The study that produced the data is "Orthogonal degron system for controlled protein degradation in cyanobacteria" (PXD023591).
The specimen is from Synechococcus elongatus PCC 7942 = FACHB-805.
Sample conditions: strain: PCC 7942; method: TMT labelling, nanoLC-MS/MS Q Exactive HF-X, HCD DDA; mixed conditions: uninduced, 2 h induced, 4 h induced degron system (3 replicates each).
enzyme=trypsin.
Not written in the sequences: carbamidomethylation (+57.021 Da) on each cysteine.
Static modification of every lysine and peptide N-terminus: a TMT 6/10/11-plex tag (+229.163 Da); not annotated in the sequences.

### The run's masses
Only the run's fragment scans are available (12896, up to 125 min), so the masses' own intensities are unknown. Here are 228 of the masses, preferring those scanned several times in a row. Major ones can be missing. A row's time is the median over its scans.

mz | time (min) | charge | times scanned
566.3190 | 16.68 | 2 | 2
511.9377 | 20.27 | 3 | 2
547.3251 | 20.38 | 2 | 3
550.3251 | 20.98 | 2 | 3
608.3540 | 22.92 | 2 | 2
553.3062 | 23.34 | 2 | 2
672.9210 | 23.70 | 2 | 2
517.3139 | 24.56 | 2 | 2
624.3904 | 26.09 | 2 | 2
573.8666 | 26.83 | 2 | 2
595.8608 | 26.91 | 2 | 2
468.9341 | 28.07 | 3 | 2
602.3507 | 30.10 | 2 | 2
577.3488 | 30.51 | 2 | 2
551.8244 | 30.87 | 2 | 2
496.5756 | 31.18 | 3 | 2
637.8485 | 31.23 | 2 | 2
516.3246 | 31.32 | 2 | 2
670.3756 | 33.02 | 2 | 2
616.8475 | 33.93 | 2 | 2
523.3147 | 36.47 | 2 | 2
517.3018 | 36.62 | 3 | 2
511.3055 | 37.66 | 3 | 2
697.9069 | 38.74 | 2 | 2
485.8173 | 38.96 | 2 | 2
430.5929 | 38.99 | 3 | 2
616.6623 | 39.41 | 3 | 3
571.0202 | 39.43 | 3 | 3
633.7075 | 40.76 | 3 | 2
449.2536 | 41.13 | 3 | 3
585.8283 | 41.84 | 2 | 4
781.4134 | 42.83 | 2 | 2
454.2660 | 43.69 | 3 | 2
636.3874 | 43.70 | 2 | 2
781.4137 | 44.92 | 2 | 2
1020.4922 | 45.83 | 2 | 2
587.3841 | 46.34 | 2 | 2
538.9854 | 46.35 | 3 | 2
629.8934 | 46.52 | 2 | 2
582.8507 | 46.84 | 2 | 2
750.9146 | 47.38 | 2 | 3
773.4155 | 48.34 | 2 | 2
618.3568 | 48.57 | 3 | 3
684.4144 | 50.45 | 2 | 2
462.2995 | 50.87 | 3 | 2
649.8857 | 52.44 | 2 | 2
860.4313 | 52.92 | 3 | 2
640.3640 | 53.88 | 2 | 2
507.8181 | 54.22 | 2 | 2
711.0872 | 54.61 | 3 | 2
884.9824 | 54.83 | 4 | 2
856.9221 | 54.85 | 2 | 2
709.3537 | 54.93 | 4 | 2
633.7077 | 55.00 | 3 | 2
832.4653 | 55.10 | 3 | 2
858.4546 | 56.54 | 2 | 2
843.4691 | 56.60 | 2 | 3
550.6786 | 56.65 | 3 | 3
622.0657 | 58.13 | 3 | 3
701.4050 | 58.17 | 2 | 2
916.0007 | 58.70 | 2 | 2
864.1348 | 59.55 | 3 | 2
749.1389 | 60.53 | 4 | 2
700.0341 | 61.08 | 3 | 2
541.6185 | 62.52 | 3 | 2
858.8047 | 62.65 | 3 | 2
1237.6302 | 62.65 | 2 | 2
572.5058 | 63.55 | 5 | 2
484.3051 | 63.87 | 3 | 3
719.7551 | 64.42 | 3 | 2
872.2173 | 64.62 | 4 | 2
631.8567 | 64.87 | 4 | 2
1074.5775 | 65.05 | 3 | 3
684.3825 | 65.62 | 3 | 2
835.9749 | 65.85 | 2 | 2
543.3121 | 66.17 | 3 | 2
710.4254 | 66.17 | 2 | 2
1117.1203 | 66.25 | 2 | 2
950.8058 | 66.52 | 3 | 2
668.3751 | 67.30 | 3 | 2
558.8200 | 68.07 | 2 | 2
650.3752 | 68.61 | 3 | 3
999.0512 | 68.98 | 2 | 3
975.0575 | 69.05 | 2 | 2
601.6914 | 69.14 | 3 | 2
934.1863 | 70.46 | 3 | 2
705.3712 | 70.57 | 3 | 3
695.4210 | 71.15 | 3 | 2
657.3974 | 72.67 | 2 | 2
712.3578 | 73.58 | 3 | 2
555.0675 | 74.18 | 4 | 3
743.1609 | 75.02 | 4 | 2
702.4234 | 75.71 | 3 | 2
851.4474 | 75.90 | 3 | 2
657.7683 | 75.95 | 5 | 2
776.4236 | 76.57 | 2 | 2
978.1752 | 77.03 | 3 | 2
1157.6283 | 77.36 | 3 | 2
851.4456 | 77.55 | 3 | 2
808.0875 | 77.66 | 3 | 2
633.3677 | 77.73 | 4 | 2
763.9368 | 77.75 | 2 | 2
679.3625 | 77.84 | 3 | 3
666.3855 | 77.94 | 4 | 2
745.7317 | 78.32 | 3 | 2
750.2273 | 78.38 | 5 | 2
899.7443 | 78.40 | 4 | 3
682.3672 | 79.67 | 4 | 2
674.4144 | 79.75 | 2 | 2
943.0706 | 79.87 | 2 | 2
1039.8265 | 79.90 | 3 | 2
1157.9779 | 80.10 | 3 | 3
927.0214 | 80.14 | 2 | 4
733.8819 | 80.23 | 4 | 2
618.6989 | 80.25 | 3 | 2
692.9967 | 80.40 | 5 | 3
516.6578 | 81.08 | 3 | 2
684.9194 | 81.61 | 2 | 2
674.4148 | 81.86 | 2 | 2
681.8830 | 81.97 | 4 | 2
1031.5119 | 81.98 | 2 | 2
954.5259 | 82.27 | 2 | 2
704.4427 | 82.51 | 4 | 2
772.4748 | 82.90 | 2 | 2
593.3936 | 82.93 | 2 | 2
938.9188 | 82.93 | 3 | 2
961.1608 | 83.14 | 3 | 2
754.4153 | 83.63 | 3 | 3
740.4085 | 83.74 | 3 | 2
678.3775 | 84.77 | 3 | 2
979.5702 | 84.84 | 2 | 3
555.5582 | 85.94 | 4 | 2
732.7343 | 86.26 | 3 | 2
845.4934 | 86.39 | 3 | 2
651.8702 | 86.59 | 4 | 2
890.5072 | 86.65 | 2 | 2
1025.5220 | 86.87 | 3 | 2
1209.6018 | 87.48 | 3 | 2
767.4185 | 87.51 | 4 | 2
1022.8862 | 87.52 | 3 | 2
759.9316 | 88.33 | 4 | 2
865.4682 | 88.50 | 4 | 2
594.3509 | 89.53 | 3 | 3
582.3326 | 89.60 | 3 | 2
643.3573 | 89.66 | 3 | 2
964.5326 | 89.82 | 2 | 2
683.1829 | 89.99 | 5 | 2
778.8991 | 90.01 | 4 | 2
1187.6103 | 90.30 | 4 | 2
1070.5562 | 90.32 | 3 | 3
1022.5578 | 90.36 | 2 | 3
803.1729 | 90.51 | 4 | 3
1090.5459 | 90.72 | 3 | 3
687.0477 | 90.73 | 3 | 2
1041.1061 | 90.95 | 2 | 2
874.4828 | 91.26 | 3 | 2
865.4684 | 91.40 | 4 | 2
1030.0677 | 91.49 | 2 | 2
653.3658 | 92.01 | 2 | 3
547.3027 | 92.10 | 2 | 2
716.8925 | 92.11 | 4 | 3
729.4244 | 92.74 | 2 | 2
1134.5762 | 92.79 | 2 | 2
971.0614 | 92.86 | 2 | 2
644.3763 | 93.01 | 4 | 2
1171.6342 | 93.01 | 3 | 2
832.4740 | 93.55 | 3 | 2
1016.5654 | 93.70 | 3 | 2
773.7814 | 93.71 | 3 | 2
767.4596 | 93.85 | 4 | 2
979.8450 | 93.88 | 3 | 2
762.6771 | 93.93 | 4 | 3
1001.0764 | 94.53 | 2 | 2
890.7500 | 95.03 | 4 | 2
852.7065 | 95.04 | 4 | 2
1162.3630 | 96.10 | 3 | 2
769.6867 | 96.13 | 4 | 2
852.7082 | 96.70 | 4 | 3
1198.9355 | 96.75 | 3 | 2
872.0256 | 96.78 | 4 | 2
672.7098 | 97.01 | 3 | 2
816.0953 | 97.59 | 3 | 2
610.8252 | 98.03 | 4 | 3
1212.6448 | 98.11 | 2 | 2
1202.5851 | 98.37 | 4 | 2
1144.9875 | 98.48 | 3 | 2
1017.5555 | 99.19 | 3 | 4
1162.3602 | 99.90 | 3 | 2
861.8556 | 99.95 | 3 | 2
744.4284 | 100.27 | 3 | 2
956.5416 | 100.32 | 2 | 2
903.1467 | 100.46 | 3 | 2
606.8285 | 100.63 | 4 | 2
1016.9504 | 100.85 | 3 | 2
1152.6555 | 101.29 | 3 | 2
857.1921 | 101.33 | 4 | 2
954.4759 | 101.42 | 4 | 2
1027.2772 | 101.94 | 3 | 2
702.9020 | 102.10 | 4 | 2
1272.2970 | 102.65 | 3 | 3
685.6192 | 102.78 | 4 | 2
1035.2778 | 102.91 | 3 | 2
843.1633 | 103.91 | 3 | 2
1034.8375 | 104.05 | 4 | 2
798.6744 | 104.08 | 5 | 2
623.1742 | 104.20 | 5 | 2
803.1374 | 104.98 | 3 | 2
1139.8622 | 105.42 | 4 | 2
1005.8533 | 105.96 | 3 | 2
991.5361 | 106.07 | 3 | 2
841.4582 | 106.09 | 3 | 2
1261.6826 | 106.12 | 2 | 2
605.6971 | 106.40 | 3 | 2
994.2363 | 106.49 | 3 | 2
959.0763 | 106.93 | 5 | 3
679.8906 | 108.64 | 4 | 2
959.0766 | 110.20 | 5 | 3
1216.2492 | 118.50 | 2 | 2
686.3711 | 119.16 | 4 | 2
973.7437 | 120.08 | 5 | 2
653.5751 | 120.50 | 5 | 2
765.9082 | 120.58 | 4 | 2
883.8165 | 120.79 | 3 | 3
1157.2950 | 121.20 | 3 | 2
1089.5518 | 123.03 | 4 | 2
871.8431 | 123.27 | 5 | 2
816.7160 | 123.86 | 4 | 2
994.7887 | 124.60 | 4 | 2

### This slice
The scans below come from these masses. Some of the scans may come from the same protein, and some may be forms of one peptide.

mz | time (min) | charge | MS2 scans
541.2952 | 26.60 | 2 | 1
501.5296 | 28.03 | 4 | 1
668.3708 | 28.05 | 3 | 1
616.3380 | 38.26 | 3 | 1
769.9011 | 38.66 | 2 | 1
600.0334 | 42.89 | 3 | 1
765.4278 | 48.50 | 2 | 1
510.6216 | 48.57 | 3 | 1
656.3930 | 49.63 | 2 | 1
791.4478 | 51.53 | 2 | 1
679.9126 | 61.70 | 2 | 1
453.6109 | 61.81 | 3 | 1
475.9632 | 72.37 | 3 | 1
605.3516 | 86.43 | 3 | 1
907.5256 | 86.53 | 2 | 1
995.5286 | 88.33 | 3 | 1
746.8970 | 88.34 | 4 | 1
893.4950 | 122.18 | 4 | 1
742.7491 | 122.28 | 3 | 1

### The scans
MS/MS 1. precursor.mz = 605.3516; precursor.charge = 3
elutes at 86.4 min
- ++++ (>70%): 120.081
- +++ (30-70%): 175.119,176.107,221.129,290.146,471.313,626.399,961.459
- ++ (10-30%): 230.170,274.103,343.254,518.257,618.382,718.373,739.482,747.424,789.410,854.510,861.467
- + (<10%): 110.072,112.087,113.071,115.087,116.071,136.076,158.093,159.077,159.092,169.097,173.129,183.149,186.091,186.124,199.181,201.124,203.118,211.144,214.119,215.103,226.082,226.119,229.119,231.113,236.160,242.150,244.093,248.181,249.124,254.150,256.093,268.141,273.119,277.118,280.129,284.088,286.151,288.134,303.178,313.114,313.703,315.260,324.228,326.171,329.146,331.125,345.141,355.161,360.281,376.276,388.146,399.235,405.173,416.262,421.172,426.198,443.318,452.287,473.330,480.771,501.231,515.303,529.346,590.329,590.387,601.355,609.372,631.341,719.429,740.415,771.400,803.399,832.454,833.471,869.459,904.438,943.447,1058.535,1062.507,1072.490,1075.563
Peak labels:
y1	175.119
y2	303.178
y3	416.262
y4	529.346
y5	626.399
y5++	313.703
y6	739.482
y7	854.510
b1	343.254
b2	471.313
b3	618.382
b4	747.424
b5	861.467
b7	1075.563
y1-NH3	158.093
y2-NH3	286.151
y3-NH3	399.235
y5-NH3	609.372
b3-NH3	601.355
b7-NH3	1058.535
a1	315.260
a2	443.318
a3	590.387
a4	719.429
a5	833.471
internal LP-CO	183.149
internal NV-CO	186.124
internal DL-CO	201.124
internal LP	211.144
internal NV	214.119
internal VD	215.103
internal EN-H2O	226.082
internal DL	229.119
internal LQ	242.150
internal EN	244.093
internal FE-CO	249.124
internal FE	277.118
internal LPL	324.228
internal DLP	326.171
internal NVD	329.146
internal PLLQ	452.287
immonium R-NH3	112.087
immonium F	120.081
tag ion	230.170
Interpretation: LQFENVDLPLLQR
Confidence: 0.99
Source protein: ATP synthase gamma chain (atpG, Q31RF0)

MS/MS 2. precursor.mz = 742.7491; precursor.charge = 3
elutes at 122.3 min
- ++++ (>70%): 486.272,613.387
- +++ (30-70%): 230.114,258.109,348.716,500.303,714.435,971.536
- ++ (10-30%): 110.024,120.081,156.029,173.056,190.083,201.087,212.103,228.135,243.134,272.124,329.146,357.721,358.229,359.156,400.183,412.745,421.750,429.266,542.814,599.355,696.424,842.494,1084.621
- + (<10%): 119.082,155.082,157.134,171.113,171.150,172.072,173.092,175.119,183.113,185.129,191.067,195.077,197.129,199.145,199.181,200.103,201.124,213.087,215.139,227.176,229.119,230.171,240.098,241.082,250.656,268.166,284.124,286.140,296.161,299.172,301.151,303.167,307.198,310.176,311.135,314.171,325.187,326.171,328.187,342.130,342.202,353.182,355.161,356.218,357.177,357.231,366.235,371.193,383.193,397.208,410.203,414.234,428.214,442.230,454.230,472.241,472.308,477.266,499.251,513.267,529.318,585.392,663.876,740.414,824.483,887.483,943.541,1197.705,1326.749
Peak labels:
y2	190.083
y3	303.167
b1	358.229
b2	429.266
b3	500.303
b4	613.387
b5	714.435
b6	842.494
b7	971.536
b8	1084.621
b9	1197.705
b10	1326.749
y2-H2O	172.072
y2-NH3	173.056
y3-NH3	286.140
y4-NH3	357.177
b5-H2O	696.424
b6-H2O	824.483
a3	472.308
a4	585.392
a7	943.541
internal AGA	200.103
internal VAG	228.135
internal GAE-H2O	240.098
internal GAE	258.109
internal AEA	272.124
internal EAL-H2O	296.161
internal ALN	299.172
internal EVV-H2O	310.176
internal EAL	314.171
internal EVV	328.187
internal AGAE	329.146
internal LEV	342.202
internal QEL-H2O	353.182
internal ELL	356.218
internal TQE	359.156
internal QEL	371.193
internal AITQ	414.234
internal EALN	428.214
internal ITQE	472.241
tag ion	230.171
Interpretation: QAAITQELLEVVAGAEALNG
Confidence: 0.99
Source protein: ATP synthase gamma chain (atpG, Q31RF0)

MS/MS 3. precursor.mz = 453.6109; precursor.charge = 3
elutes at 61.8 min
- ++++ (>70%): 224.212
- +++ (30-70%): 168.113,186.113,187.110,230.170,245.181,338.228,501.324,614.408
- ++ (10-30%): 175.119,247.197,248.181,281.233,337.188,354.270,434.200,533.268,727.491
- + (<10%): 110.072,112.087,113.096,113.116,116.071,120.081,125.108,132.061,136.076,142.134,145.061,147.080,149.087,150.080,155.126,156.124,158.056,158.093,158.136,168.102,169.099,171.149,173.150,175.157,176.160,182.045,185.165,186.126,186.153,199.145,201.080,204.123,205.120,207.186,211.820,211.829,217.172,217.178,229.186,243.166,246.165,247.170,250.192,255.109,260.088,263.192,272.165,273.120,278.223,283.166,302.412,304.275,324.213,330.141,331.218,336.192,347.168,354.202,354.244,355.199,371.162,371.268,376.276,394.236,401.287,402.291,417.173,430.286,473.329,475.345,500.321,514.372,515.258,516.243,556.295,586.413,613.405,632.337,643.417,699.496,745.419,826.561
Peak labels:
y1	175.119
y3	347.168
y4	434.200
y5	533.268
y6	632.337
y7	745.419
b1	331.218
b2	430.286
b3	501.324
b4	614.408
b5	727.491
b6	826.561
y1-NH3	158.093
y2-NH3	273.120
y3-NH3	330.141
y4-NH3	417.173
y5-H2O	515.258
y5-NH3	516.243
a2	402.291
a3	473.329
a4	586.413
a5	699.496
internal SGD	260.088
immonium R-NH3	112.087
tag ion	230.170
Interpretation: TVALLVVSGDR
Confidence: 0.99
Source protein: ATP synthase gamma chain (atpG, Q31RF0)

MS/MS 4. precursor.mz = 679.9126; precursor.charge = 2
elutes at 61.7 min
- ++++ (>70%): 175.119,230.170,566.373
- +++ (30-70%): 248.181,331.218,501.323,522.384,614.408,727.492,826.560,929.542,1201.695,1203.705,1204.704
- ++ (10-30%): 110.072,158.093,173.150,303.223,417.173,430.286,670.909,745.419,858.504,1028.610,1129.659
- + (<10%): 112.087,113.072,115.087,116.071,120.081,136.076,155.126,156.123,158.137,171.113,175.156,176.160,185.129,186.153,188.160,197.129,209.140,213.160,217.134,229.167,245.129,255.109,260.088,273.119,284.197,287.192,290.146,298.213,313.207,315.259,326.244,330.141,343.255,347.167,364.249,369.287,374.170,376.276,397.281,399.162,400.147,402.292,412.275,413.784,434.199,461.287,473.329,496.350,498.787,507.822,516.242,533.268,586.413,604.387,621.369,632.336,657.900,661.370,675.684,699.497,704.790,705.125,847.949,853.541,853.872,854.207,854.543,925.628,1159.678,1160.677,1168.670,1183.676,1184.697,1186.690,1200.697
Same neutral mass as scan 3, at another charge and at about the same time. The peaks in common include that scan's b5, b6, y1, y3, y4, y5, y6 and y7.
Peak labels:
y1	175.119
y2	290.146
y3	347.167
y4	434.199
y5	533.268
y6	632.336
y7	745.419
y8	858.504
y9	929.542
y10	1028.610
b1	331.218
b2	430.286
b3	501.323
b4	614.408
b5	727.492
b6	826.560
b7	925.628
y1-NH3	158.093
y2-NH3	273.119
y3-NH3	330.141
y4-NH3	417.173
y5-NH3	516.242
b2-H2O	412.275
a1	303.223
a2	402.292
a3	473.329
a4	586.413
a5	699.497
parent-H2O++	670.909
internal VA	171.113
internal AL	185.129
internal LV	213.160
internal SGD	260.088
internal VAL	284.197
internal ALL	298.213
internal LLV	326.244
internal VALL	397.281
immonium R-NH3	112.087
tag ion	230.170
Interpretation: TVALLVVSGDR
Confidence: 0.99
Source protein: ATP synthase gamma chain (atpG, Q31RF0)

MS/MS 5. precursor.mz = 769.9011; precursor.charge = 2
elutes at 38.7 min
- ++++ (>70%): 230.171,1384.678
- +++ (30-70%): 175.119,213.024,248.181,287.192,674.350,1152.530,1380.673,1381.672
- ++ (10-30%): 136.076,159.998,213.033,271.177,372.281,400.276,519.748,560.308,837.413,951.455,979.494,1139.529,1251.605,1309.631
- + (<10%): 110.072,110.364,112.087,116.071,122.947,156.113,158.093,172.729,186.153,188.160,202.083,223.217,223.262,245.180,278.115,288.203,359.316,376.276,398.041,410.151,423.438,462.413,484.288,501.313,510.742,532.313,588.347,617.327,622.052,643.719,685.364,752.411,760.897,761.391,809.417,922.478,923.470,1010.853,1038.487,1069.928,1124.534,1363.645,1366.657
Peak labels:
y1	175.119
y2	288.203
y4	501.313
y5	588.347
y8	922.478
y9	979.494
y10	1139.529
b1	287.192
b2	400.276
b3	560.308
b4	617.327
b5	674.350
b6	837.413
b7	951.455
b8	1038.487
b9	1152.530
b10	1251.605
y1-NH3	158.093
y2-NH3	271.177
y4-NH3	484.288
y6-NH3	685.364
a2	372.281
a3	532.313
a6	809.417
a9	1124.534
parent-H2O++	760.897
parent-NH3++	761.391
internal NS	202.083
internal YN	278.115
immonium R-NH3	112.087
immonium Y	136.076
tag ion	230.171
Interpretation: GLCGGYNSNVIR
Confidence: 0.99
Source protein: ATP synthase gamma chain (atpG, Q31RF0)

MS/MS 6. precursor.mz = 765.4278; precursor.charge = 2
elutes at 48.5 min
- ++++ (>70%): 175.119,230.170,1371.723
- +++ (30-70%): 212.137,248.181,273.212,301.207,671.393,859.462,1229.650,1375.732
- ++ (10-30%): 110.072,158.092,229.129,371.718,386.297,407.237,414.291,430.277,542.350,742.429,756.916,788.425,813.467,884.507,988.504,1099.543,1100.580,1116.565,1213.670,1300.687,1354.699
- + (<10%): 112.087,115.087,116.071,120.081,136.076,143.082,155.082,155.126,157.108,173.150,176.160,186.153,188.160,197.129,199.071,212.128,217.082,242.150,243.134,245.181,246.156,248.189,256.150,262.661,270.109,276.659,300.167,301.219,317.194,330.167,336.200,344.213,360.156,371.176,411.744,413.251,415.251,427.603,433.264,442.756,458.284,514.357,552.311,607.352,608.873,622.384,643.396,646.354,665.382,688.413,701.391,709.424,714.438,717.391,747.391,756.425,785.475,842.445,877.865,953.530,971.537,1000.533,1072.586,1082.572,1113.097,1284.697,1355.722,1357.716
Peak labels:
y1	175.119
y2	246.156
y3	317.194
y4	430.277
y6	646.354
y7	717.391
y8	788.425
y9	859.462
y10	988.504
y11	1116.565
y12	1229.650
b1	301.207
b2	414.291
b3	542.350
b4	671.393
b5	742.429
b6	813.467
b7	884.507
b8	971.537
b9	1100.580
b10	1213.670
b11	1284.697
y1-H2O	157.108
y1-NH3	158.092
y2-NH3	229.129
y3-NH3	300.167
y4-NH3	413.251
y11-NH3	1099.543
b8-H2O	953.530
b9-H2O	1082.572
a1	273.212
a2	386.297
a3	514.357
a4	643.396
a5	714.438
a6	785.475
a9	1072.586
parent-H2O++	756.425
parent-NH3++	756.916
internal AA-CO	115.087
internal AA	143.082
internal SE-H2O	199.071
internal SE	217.082
internal LQ	242.150
internal EL	243.134
internal SEL	330.167
immonium R-NH3	112.087
tag ion	230.170
Interpretation: ALQEAAASELAAR
Confidence: 0.99
Source protein: ATP synthase gamma chain (atpG, Q31RF0)

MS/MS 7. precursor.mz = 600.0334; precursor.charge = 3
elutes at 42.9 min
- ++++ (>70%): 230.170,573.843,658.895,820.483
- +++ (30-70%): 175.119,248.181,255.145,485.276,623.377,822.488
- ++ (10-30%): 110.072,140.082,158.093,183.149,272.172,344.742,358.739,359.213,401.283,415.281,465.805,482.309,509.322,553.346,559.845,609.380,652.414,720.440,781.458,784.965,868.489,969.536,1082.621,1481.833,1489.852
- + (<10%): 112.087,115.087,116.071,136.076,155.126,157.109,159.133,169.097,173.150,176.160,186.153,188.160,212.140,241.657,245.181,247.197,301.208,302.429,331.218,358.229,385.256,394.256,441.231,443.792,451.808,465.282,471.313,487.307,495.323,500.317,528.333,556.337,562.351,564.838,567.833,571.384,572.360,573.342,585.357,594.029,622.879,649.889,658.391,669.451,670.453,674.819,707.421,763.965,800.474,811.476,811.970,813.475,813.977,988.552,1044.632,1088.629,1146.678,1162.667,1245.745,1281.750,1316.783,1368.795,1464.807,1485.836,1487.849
Peak labels:
y1	175.119
y2	272.172
y3	385.256
y4	482.309
y4++	241.657
y5	553.346
y6	652.414
y7	781.458
y8	868.489
y9	969.536
y9++	485.276
y10	1082.621
y11++	720.440
b1	359.213
b2++	358.739
b3++	415.281
b4++	465.805
b5++	509.322
b6	1146.678
b6++	573.843
b7	1245.745
b7++	623.377
b8	1316.783
b8++	658.895
b9++	707.421
b10++	763.965
y1-H2O	157.109
y1-NH3	158.093
y2-NH3	255.145
y4-NH3	465.282
b5-H2O++	500.317
b6-H2O++	564.838
b8-H2O++	649.889
a1	331.218
parent-H2O+++	594.029
internal AP	169.097
immonium R-NH3	112.087
tag ion	230.170
Interpretation: EKLTSEVAPLPR
Confidence: 0.99
Source protein: ATP synthase gamma chain (atpG, Q31RF0)

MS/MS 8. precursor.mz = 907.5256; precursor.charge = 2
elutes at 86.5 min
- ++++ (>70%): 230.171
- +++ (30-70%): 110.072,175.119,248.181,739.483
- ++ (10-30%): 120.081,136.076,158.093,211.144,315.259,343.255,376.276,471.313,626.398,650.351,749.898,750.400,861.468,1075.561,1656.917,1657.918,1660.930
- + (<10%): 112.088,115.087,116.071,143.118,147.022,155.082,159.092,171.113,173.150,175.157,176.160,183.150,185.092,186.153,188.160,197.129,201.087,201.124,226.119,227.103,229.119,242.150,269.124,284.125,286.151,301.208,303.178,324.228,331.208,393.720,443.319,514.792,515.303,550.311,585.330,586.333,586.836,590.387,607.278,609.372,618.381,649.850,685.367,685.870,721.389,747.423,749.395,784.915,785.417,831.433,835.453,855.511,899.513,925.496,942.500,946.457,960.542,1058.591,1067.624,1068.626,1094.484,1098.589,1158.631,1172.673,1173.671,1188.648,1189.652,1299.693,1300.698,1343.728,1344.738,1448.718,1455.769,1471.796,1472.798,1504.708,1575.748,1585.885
The same neutral mass as scan 1, in a different charge state and at about the same time. Recurring here: that scan's b3, b4, b5, b7, y1, y2, y5 and y6.
Peak labels:
y1	175.119
y2	303.178
y5	626.398
y6	739.483
y9	1067.624
y11	1343.728
y12	1471.796
b1	343.255
b2	471.313
b3	618.381
b4	747.423
b5	861.468
b6	960.542
b7	1075.561
b8	1188.648
y1-NH3	158.093
y2-NH3	286.151
y5-NH3	609.372
a1	315.259
a2	443.319
a3	590.387
internal LPL	324.228
immonium R-NH3	112.088
immonium F	120.081
tag ion	230.171
b8 isotope	1189.652
Interpretation: LQFENVDLPLLQR
Confidence: 0.99
Source protein: ATP synthase gamma chain (atpG, Q31RF0)

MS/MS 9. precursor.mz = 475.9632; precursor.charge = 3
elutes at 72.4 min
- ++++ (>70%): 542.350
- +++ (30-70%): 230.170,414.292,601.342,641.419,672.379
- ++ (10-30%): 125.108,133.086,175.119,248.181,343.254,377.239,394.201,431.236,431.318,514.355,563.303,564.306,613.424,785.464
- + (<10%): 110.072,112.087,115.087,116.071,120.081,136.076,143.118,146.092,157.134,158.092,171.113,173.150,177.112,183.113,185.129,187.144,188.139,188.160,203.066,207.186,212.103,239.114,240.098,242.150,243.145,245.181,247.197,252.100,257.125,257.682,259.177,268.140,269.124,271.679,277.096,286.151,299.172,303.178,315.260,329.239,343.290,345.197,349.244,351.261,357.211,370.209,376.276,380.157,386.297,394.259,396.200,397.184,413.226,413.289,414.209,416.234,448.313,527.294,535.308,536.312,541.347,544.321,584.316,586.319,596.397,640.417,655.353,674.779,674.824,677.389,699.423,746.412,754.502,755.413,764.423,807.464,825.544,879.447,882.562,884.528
Peak labels:
y1	175.119
y2	303.178
y3	431.236
y4	544.321
y5	601.342
y6	672.379
y7	785.464
y8	884.528
b1	343.254
b2	414.292
b3	542.350
b4	641.419
b5	754.502
b6	825.544
b7	882.562
y1-NH3	158.092
y2-NH3	286.151
y3-H2O	413.226
y3-NH3	414.209
y4-NH3	527.294
y5-NH3	584.316
y6-NH3	655.353
a1	315.260
a2	386.297
a3	514.355
a4	613.424
internal GL-CO	143.118
internal LA-CO	157.134
internal GL	171.113
internal LA	185.129
internal LQ	242.150
internal QQ	257.125
internal AQV	299.172
internal LQQ	370.209
immonium R-NH3	112.087
tag ion	230.170
Interpretation: LAQVLAGLQQR
Confidence: 0.99
Source protein: ATP synthase gamma chain (atpG, Q31RF0)

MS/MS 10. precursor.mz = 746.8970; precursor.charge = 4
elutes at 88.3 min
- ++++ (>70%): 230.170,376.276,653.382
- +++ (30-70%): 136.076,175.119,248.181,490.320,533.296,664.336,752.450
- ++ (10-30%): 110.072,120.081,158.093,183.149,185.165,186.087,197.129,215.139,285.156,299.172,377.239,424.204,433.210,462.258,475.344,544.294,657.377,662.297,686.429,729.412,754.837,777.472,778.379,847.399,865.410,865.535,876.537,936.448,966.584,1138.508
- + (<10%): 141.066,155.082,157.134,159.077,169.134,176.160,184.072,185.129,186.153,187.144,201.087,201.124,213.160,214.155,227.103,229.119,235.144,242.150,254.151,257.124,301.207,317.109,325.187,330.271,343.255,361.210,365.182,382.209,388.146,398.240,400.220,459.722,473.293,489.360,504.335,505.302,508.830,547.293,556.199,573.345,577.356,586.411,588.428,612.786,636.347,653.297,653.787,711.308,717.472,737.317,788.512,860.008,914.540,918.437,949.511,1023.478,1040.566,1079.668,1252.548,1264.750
Peak labels:
y1	376.276
y2	490.320
y3	653.382
y4	752.450
y5	865.535
y6	966.584
y7	1079.668
y9	1264.750
b1	361.210
b2	462.258
b3	533.296
b4	664.336
b5	778.379
b6	865.410
b7	936.448
b8	1023.478
b9	1138.508
b10	1252.548
y2-NH3	473.293
b6-H2O	847.399
b7-H2O	918.437
a3	505.302
internal SA-H2O	141.066
internal AL-CO	157.134
internal NA-CO	158.093
internal SA	159.077
internal AL	185.129
internal LV-CO	185.165
internal NA	186.087
internal LT-CO	187.144
internal LT-H2O	197.129
internal LV	213.160
internal QL-CO	214.155
internal LT	215.139
internal QL	242.150
internal ANA	257.124
internal VGQ	285.156
internal NAL	299.172
internal SDN	317.109
internal ASDN	388.146
internal NALV	398.240
internal GQLT	400.220
immonium Y	136.076
tag ion	230.170
Interpretation: MTAMNSASDNANALVGQLTLVYNK
Confidence: 0.99
Source protein: ATP synthase gamma chain (atpG, Q31RF0)
Apparently also in the isolation window: ELTLLDQPYIRDPNISVAELVK/4 at m/z 746.93, with y2 475.344, b3 573.345, y3 588.428, b4 686.429, y4 717.472, y5 788.512, b6 914.540

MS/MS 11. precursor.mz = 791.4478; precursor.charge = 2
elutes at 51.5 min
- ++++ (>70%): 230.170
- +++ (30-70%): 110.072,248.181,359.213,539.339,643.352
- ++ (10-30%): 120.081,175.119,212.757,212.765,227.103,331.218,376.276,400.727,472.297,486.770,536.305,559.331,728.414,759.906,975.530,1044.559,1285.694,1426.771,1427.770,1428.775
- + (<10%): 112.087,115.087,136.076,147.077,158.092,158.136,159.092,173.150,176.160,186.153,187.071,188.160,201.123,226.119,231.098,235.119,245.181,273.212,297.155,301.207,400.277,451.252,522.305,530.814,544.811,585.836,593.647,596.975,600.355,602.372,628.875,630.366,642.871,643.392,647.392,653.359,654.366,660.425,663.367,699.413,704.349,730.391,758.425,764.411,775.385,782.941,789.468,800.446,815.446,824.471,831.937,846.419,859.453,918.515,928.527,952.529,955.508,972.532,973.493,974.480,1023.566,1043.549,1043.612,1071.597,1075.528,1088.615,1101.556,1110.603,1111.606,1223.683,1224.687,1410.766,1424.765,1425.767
Peak labels:
y1	376.276
y2	539.339
y3	654.366
y5	824.471
y6	952.529
y7	1023.566
y8	1110.603
y9	1223.683
b1	359.213
b2	472.297
b3	559.331
b4	630.366
b5	758.425
b6	815.446
b7	928.527
b8	1043.549
a1	331.218
a4	602.372
parent-NH3++	782.941
immonium Y	136.076
tag ion	230.170
Interpretation: ELSAQGLDYK
Confidence: 0.99
Source protein: ATP synthase gamma chain (atpG, Q31RF0)

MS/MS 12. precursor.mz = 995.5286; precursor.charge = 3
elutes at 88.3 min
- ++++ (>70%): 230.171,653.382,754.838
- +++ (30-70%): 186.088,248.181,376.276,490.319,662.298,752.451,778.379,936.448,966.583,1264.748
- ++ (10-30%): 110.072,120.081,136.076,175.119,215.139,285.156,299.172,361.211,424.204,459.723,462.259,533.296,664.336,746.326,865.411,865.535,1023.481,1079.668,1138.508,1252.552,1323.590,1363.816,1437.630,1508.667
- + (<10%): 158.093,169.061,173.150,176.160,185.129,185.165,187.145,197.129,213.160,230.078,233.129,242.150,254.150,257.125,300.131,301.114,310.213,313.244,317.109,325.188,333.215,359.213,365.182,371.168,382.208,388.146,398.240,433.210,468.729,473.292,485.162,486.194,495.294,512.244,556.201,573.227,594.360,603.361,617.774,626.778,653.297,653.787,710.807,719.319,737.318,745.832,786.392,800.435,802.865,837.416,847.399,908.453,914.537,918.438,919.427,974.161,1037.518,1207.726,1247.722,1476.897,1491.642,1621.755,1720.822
Same neutral mass as scan 10, in a different charge state and at about the same time. The peaks in common include that scan's y1, y2, y3, y4, y5, y6, y7 and y9.
Peak labels:
y1	376.276
y2	490.319
y3	653.382
y4	752.451
y5	865.535
y6	966.583
y7	1079.668
y8	1207.726
y9	1264.748
y10	1363.816
y11	1476.897
b1	361.211
b2	462.259
b3	533.296
b4	664.336
b5	778.379
b6	865.411
b7	936.448
b8	1023.481
b9	1138.508
b10	1252.552
b11	1323.590
b12	1437.630
b13	1508.667
b14	1621.755
b15	1720.822
y2-NH3	473.292
y9-NH3	1247.722
b6-H2O	847.399
b7-H2O	918.438
b7-NH3	919.427
b13-NH3	1491.642
a1	333.215
a6	837.416
a7	908.453
internal NA-CO	158.093
internal AL	185.129
internal LV-CO	185.165
internal NA	186.088
internal LT-CO	187.145
internal LT-H2O	197.129
internal LV	213.160
internal LT	215.139
internal DN	230.078
internal QL	242.150
internal ANA	257.125
internal VGQ	285.156
internal NAL	299.172
internal NAN	300.131
internal DNA	301.114
internal SDN	317.109
internal NANA	371.168
internal ASDN	388.146
internal NALV	398.240
immonium Y	136.076
tag ion	230.171
Interpretation: MTAMNSASDNANALVGQLTLVYNK
Confidence: 0.99
Source protein: ATP synthase gamma chain (atpG, Q31RF0)

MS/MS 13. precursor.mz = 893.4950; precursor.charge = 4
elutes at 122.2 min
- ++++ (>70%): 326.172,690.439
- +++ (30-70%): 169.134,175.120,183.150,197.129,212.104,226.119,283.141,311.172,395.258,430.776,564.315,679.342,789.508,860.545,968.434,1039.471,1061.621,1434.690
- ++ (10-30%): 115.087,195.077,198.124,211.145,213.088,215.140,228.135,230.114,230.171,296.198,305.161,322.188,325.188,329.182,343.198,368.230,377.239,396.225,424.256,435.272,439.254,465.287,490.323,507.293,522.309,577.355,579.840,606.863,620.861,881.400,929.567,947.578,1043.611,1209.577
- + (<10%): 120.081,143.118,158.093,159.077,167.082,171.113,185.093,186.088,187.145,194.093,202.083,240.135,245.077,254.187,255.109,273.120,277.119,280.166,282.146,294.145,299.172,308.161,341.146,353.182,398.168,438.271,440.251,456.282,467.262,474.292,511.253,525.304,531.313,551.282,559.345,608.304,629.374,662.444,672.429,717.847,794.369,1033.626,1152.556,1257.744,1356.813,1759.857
Peak labels:
y1	175.120
y2	322.188
y3	435.272
y4	564.315
y5	679.342
y6	794.369
y7	881.400
y8	968.434
y9	1039.471
y10	1152.556
y11	1209.577
y13	1434.690
y13++	717.847
y16	1759.857
b1	377.239
b2	490.323
b3	577.355
b4	690.439
b5	789.508
b6	860.545
b7	947.578
b8	1061.621
b10	1257.744
b11	1356.813
y1-NH3	158.093
y2-NH3	305.161
b3-H2O	559.345
b4-H2O	672.429
b7-H2O	929.567
b8-H2O	1043.611
a4	662.444
a8	1033.626
internal VA-CO	143.118
internal AS	159.077
internal PV-CO	169.134
internal VA	171.113
internal LP-CO	183.150
internal DP-CO	185.093
internal QG	186.088
internal TL-CO	187.145
internal PV	197.129
internal PQ-CO	198.124
internal SN	202.083
internal LP	211.145
internal NP	212.104
internal DP	213.088
internal TL	215.140
internal PQ	226.119
internal VQ	228.135
internal QT	230.114
internal DE	245.077
internal ASN-H2O	255.109
internal ASN	273.120
internal PQG	283.141
internal PVV	296.198
internal QGL	299.172
internal NPV	311.172
internal QTL-H2O	325.188
internal PLD	326.172
internal VQT	329.182
internal DPQ	341.146
internal QTL	343.198
internal PQGL	396.225
internal DPQG	398.168
internal PVVQ	424.256
internal LPLD	439.254
internal QTLL	456.282
internal PQGLA	467.262
internal PVVQT	525.304
internal PLDPQ	551.282
internal PLDPQG	608.304
immonium F	120.081
tag ion	230.171
Interpretation: FLSLVASNPVVQTLLPLDPQGLASSDDEIFR
Confidence: 0.90
Source protein: ATP synthase gamma chain (atpG, Q31RF0)

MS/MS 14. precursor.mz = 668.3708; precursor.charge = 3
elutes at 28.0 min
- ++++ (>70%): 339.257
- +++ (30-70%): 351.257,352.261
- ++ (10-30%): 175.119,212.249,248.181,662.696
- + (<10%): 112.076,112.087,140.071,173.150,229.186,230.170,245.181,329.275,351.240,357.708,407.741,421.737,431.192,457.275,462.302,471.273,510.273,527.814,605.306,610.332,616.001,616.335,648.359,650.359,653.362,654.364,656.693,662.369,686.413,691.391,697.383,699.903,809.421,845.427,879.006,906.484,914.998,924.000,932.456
Peak labels:
y1	175.119
y5	605.306
y14++	809.421
b4++	357.708
b5++	421.737
b6++	471.273
b7++	527.814
b10++	699.903
b14++	914.998
y7-NH3	845.427
y8-NH3	932.456
b4-NH3	697.383
b10-NH3++	691.391
b14-NH3++	906.484
parent-H2O+++	662.369
parent-NH3+++	662.696
internal PFAD	431.192
immonium R-NH3	112.087
tag ion	230.170
Interpretation: RAQEQVLSTRPFADR
Confidence: 0.99
Source protein: ATP synthase gamma chain (atpG, Q31RF0)

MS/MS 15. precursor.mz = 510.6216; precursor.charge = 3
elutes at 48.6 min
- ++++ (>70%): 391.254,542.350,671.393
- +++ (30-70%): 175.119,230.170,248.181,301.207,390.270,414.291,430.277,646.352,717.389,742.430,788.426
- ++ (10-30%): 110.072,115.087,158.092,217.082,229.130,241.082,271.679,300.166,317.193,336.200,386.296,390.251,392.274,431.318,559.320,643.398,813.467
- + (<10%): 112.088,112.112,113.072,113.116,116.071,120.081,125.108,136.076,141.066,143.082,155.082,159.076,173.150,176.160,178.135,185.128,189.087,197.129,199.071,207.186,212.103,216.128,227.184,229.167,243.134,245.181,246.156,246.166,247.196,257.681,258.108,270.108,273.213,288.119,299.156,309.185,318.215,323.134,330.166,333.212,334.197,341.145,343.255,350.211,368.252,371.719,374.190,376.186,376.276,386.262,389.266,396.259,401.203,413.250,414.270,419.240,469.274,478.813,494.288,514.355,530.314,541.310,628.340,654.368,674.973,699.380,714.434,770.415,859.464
The same neutral mass as scan 6, in a different charge state and at about the same time. The peaks in common include that scan's y1, y2, y3, y4, y6, y7, y8 and y9.
Peak labels:
y1	175.119
y2	246.156
y3	317.193
y4	430.277
y5	559.320
y6	646.352
y7	717.389
y8	788.426
y9	859.464
b1	301.207
b2	414.291
b3	542.350
b4	671.393
b5	742.430
b6	813.467
y1-NH3	158.092
y2-NH3	229.130
y3-NH3	300.166
y4-NH3	413.250
y5-H2O	541.310
y6-H2O	628.340
y7-H2O	699.380
y8-H2O	770.415
b4-NH3	654.368
a1	273.213
a2	386.296
a3	514.355
a4	643.398
a5	714.434
internal AA-CO	115.087
internal AS-H2O	141.066
internal AA	143.082
internal AS	159.076
internal LA	185.128
internal SE-CO	189.087
internal SE-H2O	199.071
internal SE	217.082
internal EL	243.134
internal QE	258.108
internal ASE-H2O	270.108
internal ASE	288.119
internal SEL	330.166
internal ASEL	401.203
immonium R-NH3	112.088
tag ion	230.170
Interpretation: ALQEAAASELAAR
Confidence: 0.99
Source protein: ATP synthase gamma chain (atpG, Q31RF0)

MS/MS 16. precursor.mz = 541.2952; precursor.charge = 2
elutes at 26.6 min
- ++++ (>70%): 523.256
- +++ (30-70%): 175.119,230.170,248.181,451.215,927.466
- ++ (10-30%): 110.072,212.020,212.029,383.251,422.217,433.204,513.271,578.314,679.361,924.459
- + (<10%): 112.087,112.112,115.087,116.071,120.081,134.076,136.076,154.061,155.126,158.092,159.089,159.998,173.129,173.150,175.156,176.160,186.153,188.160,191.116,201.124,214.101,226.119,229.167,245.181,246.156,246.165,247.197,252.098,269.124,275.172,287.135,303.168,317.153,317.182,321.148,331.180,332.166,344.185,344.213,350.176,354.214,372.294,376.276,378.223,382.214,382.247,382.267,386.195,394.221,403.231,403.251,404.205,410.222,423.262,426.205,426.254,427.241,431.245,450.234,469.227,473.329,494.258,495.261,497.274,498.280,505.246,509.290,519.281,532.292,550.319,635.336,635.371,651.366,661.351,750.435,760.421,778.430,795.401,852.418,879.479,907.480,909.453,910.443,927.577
Peak labels:
y1	175.119
y3	403.231
y7	795.401
b2	344.213
b3	431.245
b4	578.314
b5	679.361
b6	778.430
b7	907.480
y1-NH3	158.092
y2-NH3	287.135
b5-H2O	661.351
b6-H2O	760.421
a3	403.251
a4	550.319
a5	651.366
a6	750.435
a7	879.479
parent-H2O++	532.292
immonium R-NH3	112.087
immonium F	120.081
tag ion	230.170
Interpretation: GGSFTVER
Confidence: 0.99
Source protein: ATP synthase gamma chain (atpG, Q31RF0)

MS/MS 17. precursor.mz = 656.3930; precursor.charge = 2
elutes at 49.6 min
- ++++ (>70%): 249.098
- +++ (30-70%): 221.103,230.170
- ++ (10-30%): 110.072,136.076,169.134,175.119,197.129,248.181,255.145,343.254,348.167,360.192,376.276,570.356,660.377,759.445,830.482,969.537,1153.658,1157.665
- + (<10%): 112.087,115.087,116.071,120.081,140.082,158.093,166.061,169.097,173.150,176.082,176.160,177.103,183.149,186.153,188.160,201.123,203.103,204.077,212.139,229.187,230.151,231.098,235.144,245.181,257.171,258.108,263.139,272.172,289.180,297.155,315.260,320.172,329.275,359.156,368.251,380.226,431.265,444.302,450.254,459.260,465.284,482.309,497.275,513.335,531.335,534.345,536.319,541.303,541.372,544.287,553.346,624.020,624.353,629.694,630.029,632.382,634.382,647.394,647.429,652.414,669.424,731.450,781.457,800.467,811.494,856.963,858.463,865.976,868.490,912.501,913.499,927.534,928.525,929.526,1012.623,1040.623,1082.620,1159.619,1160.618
Relative to scan 7, the neutral mass is about 486.31 Da lighter. The peaks in common include scan 7's y1, y2, y4, y5, y6, y7, y8 and y9. Moved by the same mass: that scan's b6 to 660.377 (b4 here), b7 to 759.445 (b5 here), b8 to 830.482 (b6 here).
Peak labels:
y1	175.119
y2	272.172
y4	482.309
y5	553.346
y6	652.414
y7	781.457
y8	868.490
y9	969.537
b1	343.254
b2	444.302
b3	531.335
b4	660.377
b5	759.445
b6	830.482
b7	927.534
b8	1040.623
y1-NH3	158.093
y2-NH3	255.145
y4-NH3	465.284
y5-NH3	536.319
a1	315.260
a4	632.382
a5	731.450
a8	1012.623
parent-H2O++	647.394
immonium R-NH3	112.087
tag ion	230.170
Interpretation: LTSEVAPLPR
Confidence: 0.99
Source protein: ATP synthase gamma chain (atpG, Q31RF0)

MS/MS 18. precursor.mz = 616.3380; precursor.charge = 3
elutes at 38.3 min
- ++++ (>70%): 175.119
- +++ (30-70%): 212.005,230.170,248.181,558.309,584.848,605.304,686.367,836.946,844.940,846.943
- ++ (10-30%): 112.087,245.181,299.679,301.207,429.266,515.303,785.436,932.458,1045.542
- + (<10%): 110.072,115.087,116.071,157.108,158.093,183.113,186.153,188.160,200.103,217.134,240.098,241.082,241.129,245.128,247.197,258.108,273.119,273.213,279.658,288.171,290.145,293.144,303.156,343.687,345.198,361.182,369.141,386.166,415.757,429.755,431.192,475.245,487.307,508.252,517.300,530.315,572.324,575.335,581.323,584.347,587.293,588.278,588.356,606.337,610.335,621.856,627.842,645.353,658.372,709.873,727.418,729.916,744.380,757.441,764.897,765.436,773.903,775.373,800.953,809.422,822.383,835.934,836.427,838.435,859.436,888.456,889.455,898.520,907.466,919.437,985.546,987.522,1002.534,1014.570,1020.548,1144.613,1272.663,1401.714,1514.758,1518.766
Compared with scan 14, the neutral mass is about 156.10 Da lighter. The peaks in common include scan 14's y1 and y5. Moved by the same mass, divided by the ion's charge: scan 14's b10++ to 621.856 (b9++ here), b14++ to 836.946 (b13++ here).
Peak labels:
y1	175.119
y2	290.145
y3	361.182
y4	508.252
y5	605.304
y5++	303.156
y8++	475.245
y10++	581.323
y11++	645.353
y12++	709.873
y13++	773.903
b1	301.207
b2	429.266
b3	558.309
b4	686.367
b5	785.436
b6	898.520
b7	985.546
b9++	621.856
b13++	836.946
y1-H2O	157.108
y1-NH3	158.093
y2-NH3	273.119
y5-H2O	587.293
y5-NH3	588.278
y6-NH3	744.380
y8-NH3	932.458
y9-NH3	1045.542
y10-NH3	1144.613
y11-NH3	1272.663
y12-NH3	1401.714
y13-H2O++	764.897
a1	273.213
a3	530.315
a4	658.372
a5	757.441
parent-H2O+++	610.335
internal PF-CO	217.134
internal QE-H2O	240.098
internal PF	245.128
internal QE	258.108
internal QEQ	386.166
internal PFAD	431.192
immonium R-NH3	112.087
tag ion	230.170
Interpretation: AQEQVLSTRPFADR
Confidence: 0.99
Source protein: ATP synthase gamma chain (atpG, Q31RF0)

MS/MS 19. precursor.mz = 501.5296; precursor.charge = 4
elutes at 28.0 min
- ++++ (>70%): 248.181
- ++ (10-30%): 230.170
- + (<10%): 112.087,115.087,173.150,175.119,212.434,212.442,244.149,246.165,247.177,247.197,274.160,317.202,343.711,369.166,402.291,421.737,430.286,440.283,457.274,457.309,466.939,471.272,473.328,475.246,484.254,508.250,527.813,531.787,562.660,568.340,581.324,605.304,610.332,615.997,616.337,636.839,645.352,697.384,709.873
The same neutral mass as scan 14, at another charge and at about the same time. Shared peaks include scan 14's b5++, b6++, b7++, y1 and y5.
Peak labels:
y1	175.119
y4	508.250
y5	605.304
y8++	475.246
y9++	531.787
y10++	581.324
y11++	645.352
y12++	709.873
b2	457.309
b5++	421.737
b6++	471.272
b7++	527.813
b10+++	466.939
b14+++	610.332
y11-NH3++	636.839
b2-NH3	440.283
b3-NH3	568.340
b4-NH3	697.384
immonium R-NH3	112.087
tag ion	230.170
Interpretation: RAQEQVLSTRPFADR
Confidence: 0.99
Source protein: ATP synthase gamma chain (atpG, Q31RF0)

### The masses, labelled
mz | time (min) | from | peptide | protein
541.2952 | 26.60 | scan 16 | GGSFTVER | atpG
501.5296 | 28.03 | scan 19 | RAQEQVLSTRPFADR | atpG
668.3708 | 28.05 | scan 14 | RAQEQVLSTRPFADR | atpG
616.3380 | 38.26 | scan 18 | AQEQVLSTRPFADR | atpG
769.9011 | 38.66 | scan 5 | GLCGGYNSNVIR | atpG
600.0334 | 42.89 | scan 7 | EKLTSEVAPLPR | atpG
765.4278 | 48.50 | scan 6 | ALQEAAASELAAR | atpG
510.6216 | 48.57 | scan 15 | ALQEAAASELAAR | atpG
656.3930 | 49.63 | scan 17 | LTSEVAPLPR | atpG
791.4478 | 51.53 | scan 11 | ELSAQGLDYK | atpG
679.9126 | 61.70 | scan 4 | TVALLVVSGDR | atpG
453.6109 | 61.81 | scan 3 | TVALLVVSGDR | atpG
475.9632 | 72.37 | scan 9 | LAQVLAGLQQR | atpG
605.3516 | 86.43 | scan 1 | LQFENVDLPLLQR | atpG
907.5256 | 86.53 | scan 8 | LQFENVDLPLLQR | atpG
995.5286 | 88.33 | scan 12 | MTAMNSASDNANALVGQLTLVYNK | atpG
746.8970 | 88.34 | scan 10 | MTAMNSASDNANALVGQLTLVYNK | atpG
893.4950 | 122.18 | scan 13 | FLSLVASNPVVQTLLPLDPQGLASSDDEIFR | atpG
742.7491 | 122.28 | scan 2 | QAAITQELLEVVAGAEALNG | atpG

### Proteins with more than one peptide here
- Scans 1, 2, 3, 4, 5, 6, 7, 8, 9, 10, 11, 12, 13, 14, 15, 16, 17, 18 and 19: 14 peptides of ATP synthase gamma chain (atpG, Q31RF0). These scans cover residues 34-72, 77-99, 107-116, 177-207, 212-231, 258-294 and 297-316 of its 316 residues.